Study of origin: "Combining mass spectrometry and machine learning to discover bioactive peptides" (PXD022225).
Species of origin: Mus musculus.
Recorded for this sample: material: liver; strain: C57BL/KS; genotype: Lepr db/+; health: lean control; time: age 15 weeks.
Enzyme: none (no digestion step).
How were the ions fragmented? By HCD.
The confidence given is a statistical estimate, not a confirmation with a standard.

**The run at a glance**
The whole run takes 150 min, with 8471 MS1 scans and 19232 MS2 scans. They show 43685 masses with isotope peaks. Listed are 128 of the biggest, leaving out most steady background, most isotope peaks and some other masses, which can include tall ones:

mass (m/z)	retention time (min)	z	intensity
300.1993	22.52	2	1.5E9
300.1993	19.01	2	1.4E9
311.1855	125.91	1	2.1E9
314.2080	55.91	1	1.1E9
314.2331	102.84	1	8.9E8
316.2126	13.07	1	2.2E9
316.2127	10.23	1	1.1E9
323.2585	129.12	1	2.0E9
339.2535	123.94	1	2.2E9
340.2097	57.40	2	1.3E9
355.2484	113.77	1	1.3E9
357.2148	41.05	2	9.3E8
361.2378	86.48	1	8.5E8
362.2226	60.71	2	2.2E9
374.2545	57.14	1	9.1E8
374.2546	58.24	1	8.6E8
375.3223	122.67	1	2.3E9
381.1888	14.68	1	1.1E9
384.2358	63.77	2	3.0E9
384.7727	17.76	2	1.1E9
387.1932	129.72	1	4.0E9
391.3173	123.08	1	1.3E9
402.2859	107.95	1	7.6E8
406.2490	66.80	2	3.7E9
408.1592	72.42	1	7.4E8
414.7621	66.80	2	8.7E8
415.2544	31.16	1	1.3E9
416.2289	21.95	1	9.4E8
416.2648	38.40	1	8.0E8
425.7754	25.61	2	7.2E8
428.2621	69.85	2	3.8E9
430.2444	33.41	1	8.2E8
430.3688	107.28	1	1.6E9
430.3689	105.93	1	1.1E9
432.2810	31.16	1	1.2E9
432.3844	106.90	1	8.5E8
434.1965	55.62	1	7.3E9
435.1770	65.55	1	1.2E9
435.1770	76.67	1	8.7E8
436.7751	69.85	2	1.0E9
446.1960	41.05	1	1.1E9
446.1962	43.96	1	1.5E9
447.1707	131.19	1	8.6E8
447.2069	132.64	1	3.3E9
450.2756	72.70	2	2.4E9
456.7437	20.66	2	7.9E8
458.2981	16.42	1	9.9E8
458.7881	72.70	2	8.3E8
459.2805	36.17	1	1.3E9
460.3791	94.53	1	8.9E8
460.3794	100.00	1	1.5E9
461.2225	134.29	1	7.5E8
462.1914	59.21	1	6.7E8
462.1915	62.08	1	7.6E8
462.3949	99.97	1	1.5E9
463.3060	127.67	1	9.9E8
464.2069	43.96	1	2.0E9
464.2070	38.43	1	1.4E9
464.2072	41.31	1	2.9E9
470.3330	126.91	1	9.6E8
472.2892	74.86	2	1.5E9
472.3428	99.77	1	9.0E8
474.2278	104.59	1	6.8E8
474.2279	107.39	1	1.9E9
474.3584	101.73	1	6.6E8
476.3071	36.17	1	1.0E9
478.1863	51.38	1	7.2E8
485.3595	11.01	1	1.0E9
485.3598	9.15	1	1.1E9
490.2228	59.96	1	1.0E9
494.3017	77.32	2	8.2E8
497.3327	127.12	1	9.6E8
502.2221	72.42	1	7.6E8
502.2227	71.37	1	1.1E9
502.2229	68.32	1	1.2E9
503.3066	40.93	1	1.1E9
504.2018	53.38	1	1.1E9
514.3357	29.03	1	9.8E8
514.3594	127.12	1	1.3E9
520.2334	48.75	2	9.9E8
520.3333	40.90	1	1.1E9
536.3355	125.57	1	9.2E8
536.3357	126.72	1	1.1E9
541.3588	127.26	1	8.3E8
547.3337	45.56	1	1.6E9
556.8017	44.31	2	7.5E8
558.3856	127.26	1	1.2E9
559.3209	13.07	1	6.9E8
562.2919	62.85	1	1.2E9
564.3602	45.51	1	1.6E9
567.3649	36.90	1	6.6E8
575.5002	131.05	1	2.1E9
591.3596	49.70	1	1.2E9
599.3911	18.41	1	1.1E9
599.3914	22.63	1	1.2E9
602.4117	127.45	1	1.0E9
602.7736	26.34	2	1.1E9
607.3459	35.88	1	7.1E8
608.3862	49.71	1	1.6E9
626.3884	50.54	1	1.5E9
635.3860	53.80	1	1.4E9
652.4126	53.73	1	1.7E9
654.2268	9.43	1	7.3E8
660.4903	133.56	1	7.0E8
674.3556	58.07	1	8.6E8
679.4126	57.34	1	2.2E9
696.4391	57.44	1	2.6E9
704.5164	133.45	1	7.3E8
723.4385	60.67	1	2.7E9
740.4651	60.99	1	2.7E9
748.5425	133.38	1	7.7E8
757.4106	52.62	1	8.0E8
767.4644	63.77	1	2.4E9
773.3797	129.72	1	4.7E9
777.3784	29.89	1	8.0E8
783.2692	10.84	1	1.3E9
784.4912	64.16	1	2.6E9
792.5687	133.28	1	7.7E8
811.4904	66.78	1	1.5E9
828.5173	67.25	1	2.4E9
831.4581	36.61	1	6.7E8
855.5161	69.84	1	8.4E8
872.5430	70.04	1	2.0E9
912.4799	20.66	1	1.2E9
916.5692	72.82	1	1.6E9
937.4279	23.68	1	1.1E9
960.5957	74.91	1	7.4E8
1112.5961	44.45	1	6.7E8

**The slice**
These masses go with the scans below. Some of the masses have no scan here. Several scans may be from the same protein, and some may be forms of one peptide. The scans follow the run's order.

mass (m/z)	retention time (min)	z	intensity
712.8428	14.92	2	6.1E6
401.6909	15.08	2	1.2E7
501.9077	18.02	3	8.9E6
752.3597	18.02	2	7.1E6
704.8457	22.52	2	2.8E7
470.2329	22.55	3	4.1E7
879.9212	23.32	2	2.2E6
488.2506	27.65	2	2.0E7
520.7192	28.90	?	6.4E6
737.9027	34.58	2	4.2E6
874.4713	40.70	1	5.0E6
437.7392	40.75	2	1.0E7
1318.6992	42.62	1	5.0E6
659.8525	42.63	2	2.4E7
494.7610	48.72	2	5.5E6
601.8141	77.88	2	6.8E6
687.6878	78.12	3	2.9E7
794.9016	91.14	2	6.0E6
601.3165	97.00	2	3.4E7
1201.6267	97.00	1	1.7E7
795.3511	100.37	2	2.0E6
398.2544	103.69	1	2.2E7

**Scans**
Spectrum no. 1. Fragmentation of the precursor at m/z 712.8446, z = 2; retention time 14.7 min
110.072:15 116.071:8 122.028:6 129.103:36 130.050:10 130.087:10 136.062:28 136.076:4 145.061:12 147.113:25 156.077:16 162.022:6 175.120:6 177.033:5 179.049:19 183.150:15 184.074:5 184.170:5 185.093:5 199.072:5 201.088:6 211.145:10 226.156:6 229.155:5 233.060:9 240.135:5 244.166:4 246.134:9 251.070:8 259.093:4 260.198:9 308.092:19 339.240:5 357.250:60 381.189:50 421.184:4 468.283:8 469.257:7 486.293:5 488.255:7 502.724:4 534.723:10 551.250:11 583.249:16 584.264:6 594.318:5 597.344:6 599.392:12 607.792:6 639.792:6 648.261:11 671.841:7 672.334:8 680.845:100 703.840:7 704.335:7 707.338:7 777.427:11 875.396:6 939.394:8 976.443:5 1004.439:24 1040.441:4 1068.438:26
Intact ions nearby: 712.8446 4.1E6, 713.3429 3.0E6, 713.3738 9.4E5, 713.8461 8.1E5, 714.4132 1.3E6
Rank 1: (ac)-M(ox)MNGRPGHEPLK
Probability: 0.50
Could also be: (ac)-MM(ox)NGRPGHEPLK (0.35)
Interpreted peaks for the first candidate: H immonium = 110.07, y1-H2O = 129.10, y1-NH3 = 130.09, y1 = 147.11, y2 = 260.20, y3-H2O = 339.24, y3 = 357.25, internal PGHE = 421.18, y4-H2O = 468.28, y4 = 486.29, b9++ = 534.72, b10++ = 583.25, b5-CH4SO = 584.26, b11++ = 639.79, b5 = 648.26, prec-CH4SO++ = 680.85, prec-H2O++ = 703.84, prec-NH3++ = 704.34, y7 = 777.43, b8-CH4SO = 875.40, b8 = 939.39, b9-CH4SO = 1004.44, a9 = 1040.44, b9 = 1068.44

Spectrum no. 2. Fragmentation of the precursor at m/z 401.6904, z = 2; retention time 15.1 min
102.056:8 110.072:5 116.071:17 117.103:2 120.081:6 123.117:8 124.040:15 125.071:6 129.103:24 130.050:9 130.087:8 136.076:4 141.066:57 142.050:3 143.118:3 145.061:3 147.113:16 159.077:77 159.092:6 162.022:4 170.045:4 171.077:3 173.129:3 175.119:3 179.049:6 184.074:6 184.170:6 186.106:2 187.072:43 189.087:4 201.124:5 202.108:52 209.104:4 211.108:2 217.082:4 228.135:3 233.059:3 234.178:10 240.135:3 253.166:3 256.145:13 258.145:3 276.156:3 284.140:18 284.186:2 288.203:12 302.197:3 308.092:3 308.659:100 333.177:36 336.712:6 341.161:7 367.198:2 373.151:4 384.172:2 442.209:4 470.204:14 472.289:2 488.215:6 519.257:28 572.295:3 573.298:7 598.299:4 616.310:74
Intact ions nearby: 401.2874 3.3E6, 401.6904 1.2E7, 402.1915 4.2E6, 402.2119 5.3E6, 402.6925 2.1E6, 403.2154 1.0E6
Rank 1: unassigned

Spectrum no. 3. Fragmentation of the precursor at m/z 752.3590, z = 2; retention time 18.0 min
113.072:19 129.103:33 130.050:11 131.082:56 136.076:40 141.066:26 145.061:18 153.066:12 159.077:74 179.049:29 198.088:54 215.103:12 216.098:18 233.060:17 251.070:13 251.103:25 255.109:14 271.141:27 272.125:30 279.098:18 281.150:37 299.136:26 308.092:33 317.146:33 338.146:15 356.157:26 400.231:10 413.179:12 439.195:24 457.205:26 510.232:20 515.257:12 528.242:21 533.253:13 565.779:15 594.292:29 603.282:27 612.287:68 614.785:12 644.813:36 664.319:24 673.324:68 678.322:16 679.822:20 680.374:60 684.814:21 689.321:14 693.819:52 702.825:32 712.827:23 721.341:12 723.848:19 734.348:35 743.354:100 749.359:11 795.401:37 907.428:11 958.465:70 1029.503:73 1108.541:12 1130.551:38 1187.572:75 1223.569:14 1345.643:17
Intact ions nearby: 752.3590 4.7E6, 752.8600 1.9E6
Rank 1: GTGTGTAYDRKDYV
Probability: 0.99
Interpreted peaks: a2 = 131.08, Y immonium = 136.08, b2-H2O = 141.07, b2 = 159.08, b3-H2O = 198.09, b3 = 216.10, internal YD-CO = 251.10, internal YD = 279.10, y2 = 281.15, b4-H2O = 299.14, b4 = 317.15, b5-H2O = 356.16, internal DRK = 400.23, b6-H2O = 457.21, y8++ = 515.26, b7-H2O = 528.24, y9++ = 565.78, y10++ = 594.29, b12-H2O++ = 603.28, b12++ = 612.29, y11++ = 644.81, y12-H2O++ = 664.32, y12++ = 673.32, y5 = 680.37, b13-H2O++ = 684.81, b13++ = 693.82, y13++ = 723.85, prec-H2O++ = 743.35, y6 = 795.40, y7 = 958.47, y8 = 1029.50, b11 = 1108.54, y9 = 1130.55, y10 = 1187.57, b12 = 1223.57, y12 = 1345.64

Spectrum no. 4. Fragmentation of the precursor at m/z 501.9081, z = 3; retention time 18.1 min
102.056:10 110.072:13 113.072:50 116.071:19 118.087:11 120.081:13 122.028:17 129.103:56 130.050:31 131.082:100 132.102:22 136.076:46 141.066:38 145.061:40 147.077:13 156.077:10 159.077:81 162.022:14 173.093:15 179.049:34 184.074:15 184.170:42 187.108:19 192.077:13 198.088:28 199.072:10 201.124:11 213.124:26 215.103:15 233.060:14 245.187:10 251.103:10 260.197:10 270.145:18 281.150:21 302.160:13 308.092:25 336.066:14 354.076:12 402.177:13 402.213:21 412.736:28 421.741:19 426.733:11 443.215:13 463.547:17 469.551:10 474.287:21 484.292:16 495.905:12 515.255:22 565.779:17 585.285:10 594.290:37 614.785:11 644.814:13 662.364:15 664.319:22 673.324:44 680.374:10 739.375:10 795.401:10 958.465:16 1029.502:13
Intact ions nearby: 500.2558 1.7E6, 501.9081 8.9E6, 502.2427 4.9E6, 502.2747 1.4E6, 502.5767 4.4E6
Same neutral mass as scan 3, at another charge and at about the same time. The peaks in common include that scan's y6, y7, y8, y8++, y9++, y10++, y11++ and y12++.
Rank 1: GTGTGTAYDRKDYV
Probability: 0.99
Interpreted peaks: y1 = 118.09, a2 = 131.08, Y immonium = 136.08, b2-H2O = 141.07, b2 = 159.08, internal TA = 173.09, b3-H2O = 198.09, y2 = 281.15, prec-H2O+++ = 495.91, y8++ = 515.26, y9++ = 565.78, y10-H2O++ = 585.29, y10++ = 594.29, y11++ = 644.81, y5-H2O = 662.36, y12-H2O++ = 664.32, y12++ = 673.32, y5 = 680.37, y6 = 795.40, y7 = 958.47, y8 = 1029.50

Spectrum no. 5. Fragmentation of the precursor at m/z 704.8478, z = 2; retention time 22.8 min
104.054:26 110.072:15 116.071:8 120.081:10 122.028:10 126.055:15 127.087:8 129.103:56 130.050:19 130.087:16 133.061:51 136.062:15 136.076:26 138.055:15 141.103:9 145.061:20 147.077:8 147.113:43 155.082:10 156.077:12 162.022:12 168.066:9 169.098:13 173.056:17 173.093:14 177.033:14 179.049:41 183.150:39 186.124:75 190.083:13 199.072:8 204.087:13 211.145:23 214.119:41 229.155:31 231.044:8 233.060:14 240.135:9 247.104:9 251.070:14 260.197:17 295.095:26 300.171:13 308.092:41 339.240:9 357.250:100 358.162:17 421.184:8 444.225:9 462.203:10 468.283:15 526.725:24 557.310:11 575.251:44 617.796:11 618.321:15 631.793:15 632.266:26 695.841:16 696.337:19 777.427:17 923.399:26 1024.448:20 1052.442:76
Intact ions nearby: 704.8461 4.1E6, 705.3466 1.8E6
Rank 1: (ac)-MMNGRPGHEPLK
Probability: 0.99
Interpreted peaks: M immonium = 104.05, H immonium = 110.07, y1-H2O = 129.10, y1-NH3 = 130.09, y1 = 147.11, y2 = 260.20, y3-H2O = 339.24, y3 = 357.25, internal PGHE = 421.18, b8++ = 462.20, y4-H2O = 468.28, b9++ = 526.73, b10++ = 575.25, y11++ = 618.32, b11++ = 631.79, b5 = 632.27, prec-H2O++ = 695.84, prec-NH3++ = 696.34, y7 = 777.43, b8 = 923.40, a9 = 1024.45, b9 = 1052.44

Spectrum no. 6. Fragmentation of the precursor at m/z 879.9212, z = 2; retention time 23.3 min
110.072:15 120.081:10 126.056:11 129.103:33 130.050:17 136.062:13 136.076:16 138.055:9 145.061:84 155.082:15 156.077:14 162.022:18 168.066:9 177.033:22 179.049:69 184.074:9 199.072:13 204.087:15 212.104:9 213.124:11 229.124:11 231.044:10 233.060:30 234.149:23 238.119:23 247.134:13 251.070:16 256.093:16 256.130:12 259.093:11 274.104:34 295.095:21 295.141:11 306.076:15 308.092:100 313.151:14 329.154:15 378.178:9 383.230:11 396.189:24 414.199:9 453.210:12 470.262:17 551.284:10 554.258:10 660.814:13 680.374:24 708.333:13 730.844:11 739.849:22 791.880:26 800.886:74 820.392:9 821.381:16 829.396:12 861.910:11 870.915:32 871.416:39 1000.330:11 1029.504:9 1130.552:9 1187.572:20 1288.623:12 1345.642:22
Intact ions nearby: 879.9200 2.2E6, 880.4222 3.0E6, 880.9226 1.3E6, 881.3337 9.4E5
Against scan 3, the neutral mass is about 255.12 Da heavier. Recurring here: that scan's y5, y8, y9, y10 and y12. Shifted by that mass, divided by the ion's charge: scan 3's b2 to 414.20 (b5 here), b12++ to 739.85 (b15++ here), b13++ to 821.38 (b16++ here), y12++ to 800.89 (y15++ here).
Rank 1: TGPGTGTGTAYDRKDYV
Probability: 0.99
Interpreted peaks: Y immonium = 136.08, internal GPG = 212.10, b3-H2O = 238.12, b3 = 256.13, b4-H2O = 295.14, b4 = 313.15, b5-H2O = 396.19, b5 = 414.20, b6-H2O = 453.21, b7-H2O = 554.26, y5 = 680.37, b15-H2O++ = 730.84, b15++ = 739.85, y15-H2O++ = 791.88, y15++ = 800.89, y16-H2O++ = 820.39, b16++ = 821.38, y16++ = 829.40, prec-H2O++ = 870.92, prec-H2O++ 13C = 871.42, y8 = 1029.50, y9 = 1130.55, y10 = 1187.57, y11 = 1288.62, y12 = 1345.64

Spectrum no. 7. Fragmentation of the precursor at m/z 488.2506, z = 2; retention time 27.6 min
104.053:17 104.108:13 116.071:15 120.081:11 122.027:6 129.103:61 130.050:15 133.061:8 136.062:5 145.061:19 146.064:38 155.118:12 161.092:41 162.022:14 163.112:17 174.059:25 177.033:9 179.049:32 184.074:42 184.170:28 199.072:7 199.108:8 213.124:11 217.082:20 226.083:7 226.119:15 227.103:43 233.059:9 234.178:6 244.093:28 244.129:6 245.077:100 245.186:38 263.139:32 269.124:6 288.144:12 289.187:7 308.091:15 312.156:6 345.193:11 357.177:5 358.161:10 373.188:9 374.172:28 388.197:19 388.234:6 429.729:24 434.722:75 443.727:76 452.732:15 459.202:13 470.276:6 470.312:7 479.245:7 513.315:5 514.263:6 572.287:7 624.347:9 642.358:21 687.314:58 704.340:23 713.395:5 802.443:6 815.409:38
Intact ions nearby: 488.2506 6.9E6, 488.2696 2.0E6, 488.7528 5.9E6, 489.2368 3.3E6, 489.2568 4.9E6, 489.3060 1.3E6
Rank 1: (ac)-MERLDKAA
Probability: 0.99
Interpreted peaks: M immonium = 104.05, a1 = 146.06, y2 = 161.09, b1 = 174.06, y3 = 289.19, b7-H2O++ = 434.72, b7++ = 443.73, b3 = 459.20, prec-H2O++ = 479.25, internal RLDK = 513.32, internal ERLD = 514.26, b4 = 572.29, b5 = 687.31, y7 = 802.44, b6 = 815.41

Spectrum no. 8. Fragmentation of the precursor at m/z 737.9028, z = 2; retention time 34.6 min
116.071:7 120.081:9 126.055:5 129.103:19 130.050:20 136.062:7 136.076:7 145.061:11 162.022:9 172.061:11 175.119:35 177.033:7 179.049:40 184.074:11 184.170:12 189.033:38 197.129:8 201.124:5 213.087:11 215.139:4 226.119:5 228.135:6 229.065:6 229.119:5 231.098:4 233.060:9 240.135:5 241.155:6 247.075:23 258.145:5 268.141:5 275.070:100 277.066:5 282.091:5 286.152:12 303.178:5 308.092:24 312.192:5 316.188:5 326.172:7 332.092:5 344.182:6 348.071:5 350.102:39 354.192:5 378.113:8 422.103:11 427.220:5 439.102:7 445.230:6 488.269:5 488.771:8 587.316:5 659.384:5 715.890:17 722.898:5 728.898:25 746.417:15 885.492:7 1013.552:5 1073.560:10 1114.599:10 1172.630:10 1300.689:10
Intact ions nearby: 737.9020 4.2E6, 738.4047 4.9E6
Rank 1: (ac)-TSLTQRSSGLVQR
Probability: 0.99
Interpreted peaks: a1 = 116.07, y1 = 175.12, b2-H2O = 213.09, b2 = 231.10, internal SGL-H2O = 240.14, internal SGL = 258.15, y2-NH3 = 286.15, y2 = 303.18, a3 = 316.19, b3-H2O = 326.17, b3 = 344.18, b4-H2O = 427.22, b4 = 445.23, y6 = 659.38, prec-H2O++ = 728.90, y7 = 746.42, y8-NH3 = 885.49, y9-NH3 = 1013.55, b10 = 1073.56, y10-NH3 = 1114.60, b11 = 1172.63, b12 = 1300.69

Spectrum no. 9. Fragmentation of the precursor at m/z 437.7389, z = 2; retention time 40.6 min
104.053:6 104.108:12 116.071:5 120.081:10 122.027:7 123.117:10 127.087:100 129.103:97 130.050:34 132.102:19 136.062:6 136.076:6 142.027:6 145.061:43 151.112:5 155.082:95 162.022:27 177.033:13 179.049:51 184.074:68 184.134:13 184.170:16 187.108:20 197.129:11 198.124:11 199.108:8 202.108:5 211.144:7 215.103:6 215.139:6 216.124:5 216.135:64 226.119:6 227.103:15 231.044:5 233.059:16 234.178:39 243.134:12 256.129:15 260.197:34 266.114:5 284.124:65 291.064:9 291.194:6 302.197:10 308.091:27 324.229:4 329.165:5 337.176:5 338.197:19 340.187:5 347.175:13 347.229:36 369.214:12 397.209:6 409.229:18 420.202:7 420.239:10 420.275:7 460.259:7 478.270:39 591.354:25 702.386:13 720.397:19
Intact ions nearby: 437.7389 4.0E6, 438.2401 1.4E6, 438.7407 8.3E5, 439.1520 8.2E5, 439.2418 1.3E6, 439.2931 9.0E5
Rank 1: GPEIMSKL
Probability: 0.99
Interpreted peaks: M immonium = 104.05, a2 = 127.09, y1 = 132.10, b2 = 155.08, a3 = 256.13, y2 = 260.20, b3-H2O = 266.11, b3 = 284.12, internal MSK-H2O = 329.17, internal PEI = 340.19, internal MSK = 347.18, y3 = 347.23, a4 = 369.21, b4 = 397.21, y7++ = 409.23, y4-H2O = 460.26, y4 = 478.27, y5 = 591.35, y6-H2O = 702.39, y6 = 720.40

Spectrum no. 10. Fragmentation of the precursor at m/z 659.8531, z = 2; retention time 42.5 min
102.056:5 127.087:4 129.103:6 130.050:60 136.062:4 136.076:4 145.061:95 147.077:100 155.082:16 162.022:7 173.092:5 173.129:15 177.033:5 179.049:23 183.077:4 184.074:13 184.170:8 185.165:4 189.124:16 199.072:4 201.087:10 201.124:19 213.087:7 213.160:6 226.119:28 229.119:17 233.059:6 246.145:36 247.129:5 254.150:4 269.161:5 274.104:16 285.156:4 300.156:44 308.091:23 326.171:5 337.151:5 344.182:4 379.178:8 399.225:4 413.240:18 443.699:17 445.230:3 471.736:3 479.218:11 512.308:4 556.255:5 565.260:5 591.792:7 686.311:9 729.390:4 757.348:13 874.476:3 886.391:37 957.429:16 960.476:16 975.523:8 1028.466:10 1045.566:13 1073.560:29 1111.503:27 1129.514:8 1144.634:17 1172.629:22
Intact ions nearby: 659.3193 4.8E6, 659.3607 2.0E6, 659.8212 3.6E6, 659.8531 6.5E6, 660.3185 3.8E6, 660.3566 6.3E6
Relative to scan 8, this peptide measures about 156.10 Da lighter. Shared peaks include scan 8's b3, b4, b10 and b11. Moved by the same mass: scan 8's y2 to 147.08 (y1 here).
Rank 1: (ac)-TSLTQRSSGLVQ
Probability: 0.99
Interpreted peaks: y1-NH3 = 130.05, y1 = 147.08, b2-H2O = 213.09, y2-NH3 = 229.12, y2 = 246.15, b3-H2O = 326.17, b3 = 344.18, y4-NH3 = 399.23, b4 = 445.23, b9-H2O++ = 471.74, b6 = 729.39, y8 = 874.48, b9 = 960.48, y9 = 975.52, a10 = 1045.57, b10 = 1073.56, a11 = 1144.63, b11 = 1172.63

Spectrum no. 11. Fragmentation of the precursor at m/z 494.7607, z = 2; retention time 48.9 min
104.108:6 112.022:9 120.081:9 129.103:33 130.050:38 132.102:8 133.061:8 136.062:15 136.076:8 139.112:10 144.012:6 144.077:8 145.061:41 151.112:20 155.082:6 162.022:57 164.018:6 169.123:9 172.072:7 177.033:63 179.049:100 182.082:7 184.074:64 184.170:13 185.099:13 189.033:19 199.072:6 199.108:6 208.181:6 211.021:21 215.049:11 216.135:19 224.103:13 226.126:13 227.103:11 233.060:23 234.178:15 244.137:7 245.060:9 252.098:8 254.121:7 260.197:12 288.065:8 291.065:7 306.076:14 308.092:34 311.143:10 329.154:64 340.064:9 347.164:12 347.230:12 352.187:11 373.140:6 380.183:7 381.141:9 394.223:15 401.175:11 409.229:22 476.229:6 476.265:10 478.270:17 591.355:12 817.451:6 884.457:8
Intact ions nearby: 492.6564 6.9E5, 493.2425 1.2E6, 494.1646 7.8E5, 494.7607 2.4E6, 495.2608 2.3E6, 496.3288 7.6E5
Against scan 9, this peptide measures about 114.04 Da heavier. The peaks in common include that scan's y1, y2, y3, y4, y5 and y7++.
Rank 1: NGPEIMSKL
Probability: 0.90
Interpreted peaks: y1 = 132.10, a2 = 144.08, b2 = 172.07, b3-NH3 = 252.10, y2 = 260.20, y3 = 347.23, y6-NH3++ = 352.19, b4-NH3 = 381.14, y7++ = 409.23, y4 = 478.27, y5 = 591.36, y7 = 817.45

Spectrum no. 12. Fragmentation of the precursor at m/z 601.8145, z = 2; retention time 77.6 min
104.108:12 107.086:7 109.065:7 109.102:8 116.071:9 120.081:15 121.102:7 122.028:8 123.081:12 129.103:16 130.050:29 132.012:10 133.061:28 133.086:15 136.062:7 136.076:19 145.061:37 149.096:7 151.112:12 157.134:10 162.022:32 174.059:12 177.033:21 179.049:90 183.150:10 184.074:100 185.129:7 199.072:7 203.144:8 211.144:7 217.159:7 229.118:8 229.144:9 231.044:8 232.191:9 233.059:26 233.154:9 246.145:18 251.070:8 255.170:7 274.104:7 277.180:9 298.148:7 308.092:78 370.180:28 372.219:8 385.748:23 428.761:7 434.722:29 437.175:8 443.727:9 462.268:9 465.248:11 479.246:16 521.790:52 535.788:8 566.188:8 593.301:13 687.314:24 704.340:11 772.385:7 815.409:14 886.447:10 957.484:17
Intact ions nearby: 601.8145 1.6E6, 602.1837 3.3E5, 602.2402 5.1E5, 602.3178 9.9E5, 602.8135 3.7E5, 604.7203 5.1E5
Against scan 7, this peptide measures about 227.13 Da heavier. Shared peaks include scan 7's b1, b5, b6 and b7++.
Rank 1: (ac)-MERLDKAALN
Probability: 0.99
Interpreted peaks: y1 = 133.06, b1 = 174.06, y2-NH3 = 229.12, y2 = 246.15, b7-H2O++ = 434.72, b7++ = 443.73, b8++ = 479.25, b9++ = 535.79, prec-NH3++ = 593.30, b5 = 687.31, b6 = 815.41, b7 = 886.45, b8 = 957.48

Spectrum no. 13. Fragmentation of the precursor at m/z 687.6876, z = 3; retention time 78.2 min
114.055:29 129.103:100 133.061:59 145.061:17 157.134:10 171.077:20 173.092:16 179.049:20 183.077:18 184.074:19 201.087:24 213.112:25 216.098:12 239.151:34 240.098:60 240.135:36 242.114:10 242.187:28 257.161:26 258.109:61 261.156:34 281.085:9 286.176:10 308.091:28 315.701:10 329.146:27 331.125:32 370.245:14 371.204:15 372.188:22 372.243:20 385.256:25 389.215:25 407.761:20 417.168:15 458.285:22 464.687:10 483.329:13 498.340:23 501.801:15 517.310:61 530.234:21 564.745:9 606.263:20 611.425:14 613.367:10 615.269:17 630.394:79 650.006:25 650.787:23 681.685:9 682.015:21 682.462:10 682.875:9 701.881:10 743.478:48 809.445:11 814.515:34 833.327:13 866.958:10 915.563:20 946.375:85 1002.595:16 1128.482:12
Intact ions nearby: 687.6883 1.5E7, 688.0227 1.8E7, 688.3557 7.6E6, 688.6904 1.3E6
Rank 1: (ac)-ASGADSKGDDLSTAILKQKN
Probability: 0.99
Interpreted peaks: b1 = 114.06, y1 = 133.06, internal SG = 145.06, a2 = 173.09, b2-H2O = 183.08, b2 = 201.09, internal SGA = 216.10, b3-H2O = 240.10, internal LK = 242.19, internal KQ = 257.16, b3 = 258.11, y2 = 261.16, internal TAI = 286.18, y5++ = 315.70, b4 = 329.15, internal SGAD = 331.13, internal LKQ = 370.25, y3-H2O = 371.20, y3-NH3 = 372.19, y6++ = 372.24, internal KQK = 385.26, y3 = 389.22, y7++ = 407.76, y8++ = 458.29, b10-H2O++ = 464.69, internal ILKQ = 483.33, internal LKQK = 498.34, y9++ = 501.80, y4 = 517.31, b11++ = 530.23, b12-H2O++ = 564.75, y5-NH3 = 613.37, b13-H2O++ = 615.27, y5 = 630.39, y19+++ = 650.01, b14-H2O++ = 650.79, prec-H2O+++ = 681.69, prec-NH3+++ = 682.02, y13++ = 701.88, y6 = 743.48, y15++ = 809.45, y7 = 814.52, y16++ = 866.96, y8 = 915.56, b10 = 946.38, y9 = 1002.60, b12-H2O = 1128.48

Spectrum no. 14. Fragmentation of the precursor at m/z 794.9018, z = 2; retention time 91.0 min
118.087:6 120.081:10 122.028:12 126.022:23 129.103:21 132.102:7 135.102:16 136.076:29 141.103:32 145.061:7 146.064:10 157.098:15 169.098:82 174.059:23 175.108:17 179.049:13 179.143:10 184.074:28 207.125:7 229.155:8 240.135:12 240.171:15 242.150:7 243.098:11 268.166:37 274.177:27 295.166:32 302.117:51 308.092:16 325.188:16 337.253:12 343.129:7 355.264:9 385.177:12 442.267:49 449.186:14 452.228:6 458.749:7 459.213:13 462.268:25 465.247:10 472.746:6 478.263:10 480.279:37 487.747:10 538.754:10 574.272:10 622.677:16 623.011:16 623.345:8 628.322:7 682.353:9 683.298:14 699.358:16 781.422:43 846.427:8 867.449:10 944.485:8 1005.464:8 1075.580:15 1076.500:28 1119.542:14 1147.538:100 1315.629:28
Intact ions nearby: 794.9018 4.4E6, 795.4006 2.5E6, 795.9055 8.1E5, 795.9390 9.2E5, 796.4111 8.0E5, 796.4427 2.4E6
Rank 1: (ac)-MQFPHPGPAAAPAVGV
Probability: 0.99
Interpreted peaks: y1 = 118.09, F immonium = 120.08, a1 = 146.06, y2-H2O = 157.10, b1 = 174.06, y2 = 175.11, internal PAA = 240.14, internal PAV = 268.17, y3 = 274.18, b2 = 302.12, internal PAVG = 325.19, y5 = 442.27, b3 = 449.19, internal PGPAAA = 465.25, b10++ = 538.75, b11++ = 574.27, b5 = 683.30, b9 = 1005.46, b10 = 1076.50, a11 = 1119.54, b11 = 1147.54, b13 = 1315.63

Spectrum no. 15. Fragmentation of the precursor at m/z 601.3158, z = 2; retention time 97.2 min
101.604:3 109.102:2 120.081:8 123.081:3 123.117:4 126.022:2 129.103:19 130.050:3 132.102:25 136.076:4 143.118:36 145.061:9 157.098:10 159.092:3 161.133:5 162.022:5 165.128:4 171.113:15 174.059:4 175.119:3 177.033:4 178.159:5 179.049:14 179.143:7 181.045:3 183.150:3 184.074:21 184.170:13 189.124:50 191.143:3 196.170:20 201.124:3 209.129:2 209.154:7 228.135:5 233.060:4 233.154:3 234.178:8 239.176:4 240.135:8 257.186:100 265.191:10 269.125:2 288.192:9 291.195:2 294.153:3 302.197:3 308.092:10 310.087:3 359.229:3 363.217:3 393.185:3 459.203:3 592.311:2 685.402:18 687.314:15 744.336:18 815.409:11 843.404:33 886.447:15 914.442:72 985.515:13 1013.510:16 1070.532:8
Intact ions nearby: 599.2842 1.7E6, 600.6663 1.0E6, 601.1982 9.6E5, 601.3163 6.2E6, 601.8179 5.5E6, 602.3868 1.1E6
Rank 1: (ac)-MERIDGVAVGL
Probability: 0.99
Interpreted peaks: y1 = 132.10, y2-H2O = 171.11, b1 = 174.06, y2 = 189.12, internal GVA = 228.14, y3 = 288.19, y4 = 359.23, b3 = 459.20, prec-H2O++ = 592.31, b5 = 687.31, b6 = 744.34, a7 = 815.41, b7 = 843.40, a8 = 886.45, b8 = 914.44, a9 = 985.52, b9 = 1013.51, b10 = 1070.53

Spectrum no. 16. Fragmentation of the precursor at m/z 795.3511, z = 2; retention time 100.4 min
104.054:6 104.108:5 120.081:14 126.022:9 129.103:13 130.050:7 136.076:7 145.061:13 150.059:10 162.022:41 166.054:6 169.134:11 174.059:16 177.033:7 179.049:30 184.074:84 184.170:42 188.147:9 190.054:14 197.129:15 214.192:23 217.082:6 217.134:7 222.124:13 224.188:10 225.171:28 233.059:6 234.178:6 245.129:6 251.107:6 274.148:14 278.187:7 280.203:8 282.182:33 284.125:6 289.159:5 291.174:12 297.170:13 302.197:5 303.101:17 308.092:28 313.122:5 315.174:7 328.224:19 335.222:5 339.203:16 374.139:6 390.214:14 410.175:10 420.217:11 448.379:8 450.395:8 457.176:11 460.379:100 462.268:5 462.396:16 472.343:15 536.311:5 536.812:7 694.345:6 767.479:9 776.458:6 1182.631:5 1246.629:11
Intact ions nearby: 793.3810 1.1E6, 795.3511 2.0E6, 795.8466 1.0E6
Rank 1: (ac)-MEATLEQHLEDTM
Probability: 0.90
Interpreted peaks: M immonium = 104.05, y1 = 150.06, b1 = 174.06, y2 = 251.11, b2 = 303.10, b3 = 374.14, b4-H2O = 457.18

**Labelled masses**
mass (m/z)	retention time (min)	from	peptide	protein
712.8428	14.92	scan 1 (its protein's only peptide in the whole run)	(ac)-M(ox)MNGRPGHEPLK (site uncertain)	Ndufc2 (rests on one peptide)
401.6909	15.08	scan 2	unassigned	-
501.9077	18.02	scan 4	GTGTGTAYDRKDYV	Cldn3
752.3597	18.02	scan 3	GTGTGTAYDRKDYV	Cldn3
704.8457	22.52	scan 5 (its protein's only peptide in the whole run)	(ac)-MMNGRPGHEPLK	Ndufc2 (rests on one peptide)
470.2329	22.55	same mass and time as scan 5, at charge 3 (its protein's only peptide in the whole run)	(ac)-MMNGRPGHEPLK	Ndufc2 (rests on one peptide)
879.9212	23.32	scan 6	TGPGTGTGTAYDRKDYV	Cldn3
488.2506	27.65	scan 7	(ac)-MERLDKAA	Vma21
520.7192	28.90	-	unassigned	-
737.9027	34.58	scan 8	(ac)-TSLTQRSSGLVQR	Golph3
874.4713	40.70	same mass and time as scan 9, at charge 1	GPEIMSKL	Vcp
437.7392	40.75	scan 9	GPEIMSKL	Vcp
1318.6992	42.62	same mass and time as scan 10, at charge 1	(ac)-TSLTQRSSGLVQ	Golph3
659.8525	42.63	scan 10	(ac)-TSLTQRSSGLVQ	Golph3
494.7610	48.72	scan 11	NGPEIMSKL	Vcp
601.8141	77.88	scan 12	(ac)-MERLDKAALN	Vma21
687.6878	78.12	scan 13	(ac)-ASGADSKGDDLSTAILKQKN	Vcp
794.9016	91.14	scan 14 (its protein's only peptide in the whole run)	(ac)-MQFPHPGPAAAPAVGV	Hhex (rests on one peptide)
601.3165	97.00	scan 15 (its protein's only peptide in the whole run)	(ac)-MERIDGVAVGL	Nudt14 (rests on one peptide)
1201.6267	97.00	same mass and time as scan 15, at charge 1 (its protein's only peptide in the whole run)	(ac)-MERIDGVAVGL	Nudt14 (rests on one peptide)
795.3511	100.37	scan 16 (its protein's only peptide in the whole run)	(ac)-MEATLEQHLEDTM	Lamtor5 (rests on one peptide)
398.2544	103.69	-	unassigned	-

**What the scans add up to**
- Scans 3, 4 and 6: 2 peptides of Claudin-3 (Cldn3, Q9Z0G9). These scans cover residues 203-219 of its 219 residues.
- Scans 7 and 12: 2 peptides of Vacuolar ATPase assembly integral membrane protein Vma21 (Vma21, Q78T54). These scans cover residues 1-10 of its 101 residues.
- Scans 8 and 10: 2 peptides of Golgi phosphoprotein 3 (Golph3, Q9CRA5). These scans cover residues 2-14 of its 298 residues.
- Scans 9, 11 and 13: 3 peptides of Transitional endoplasmic reticulum ATPase (Vcp, Q01853). These scans cover residues 2-21 and 270-278 of its 806 residues.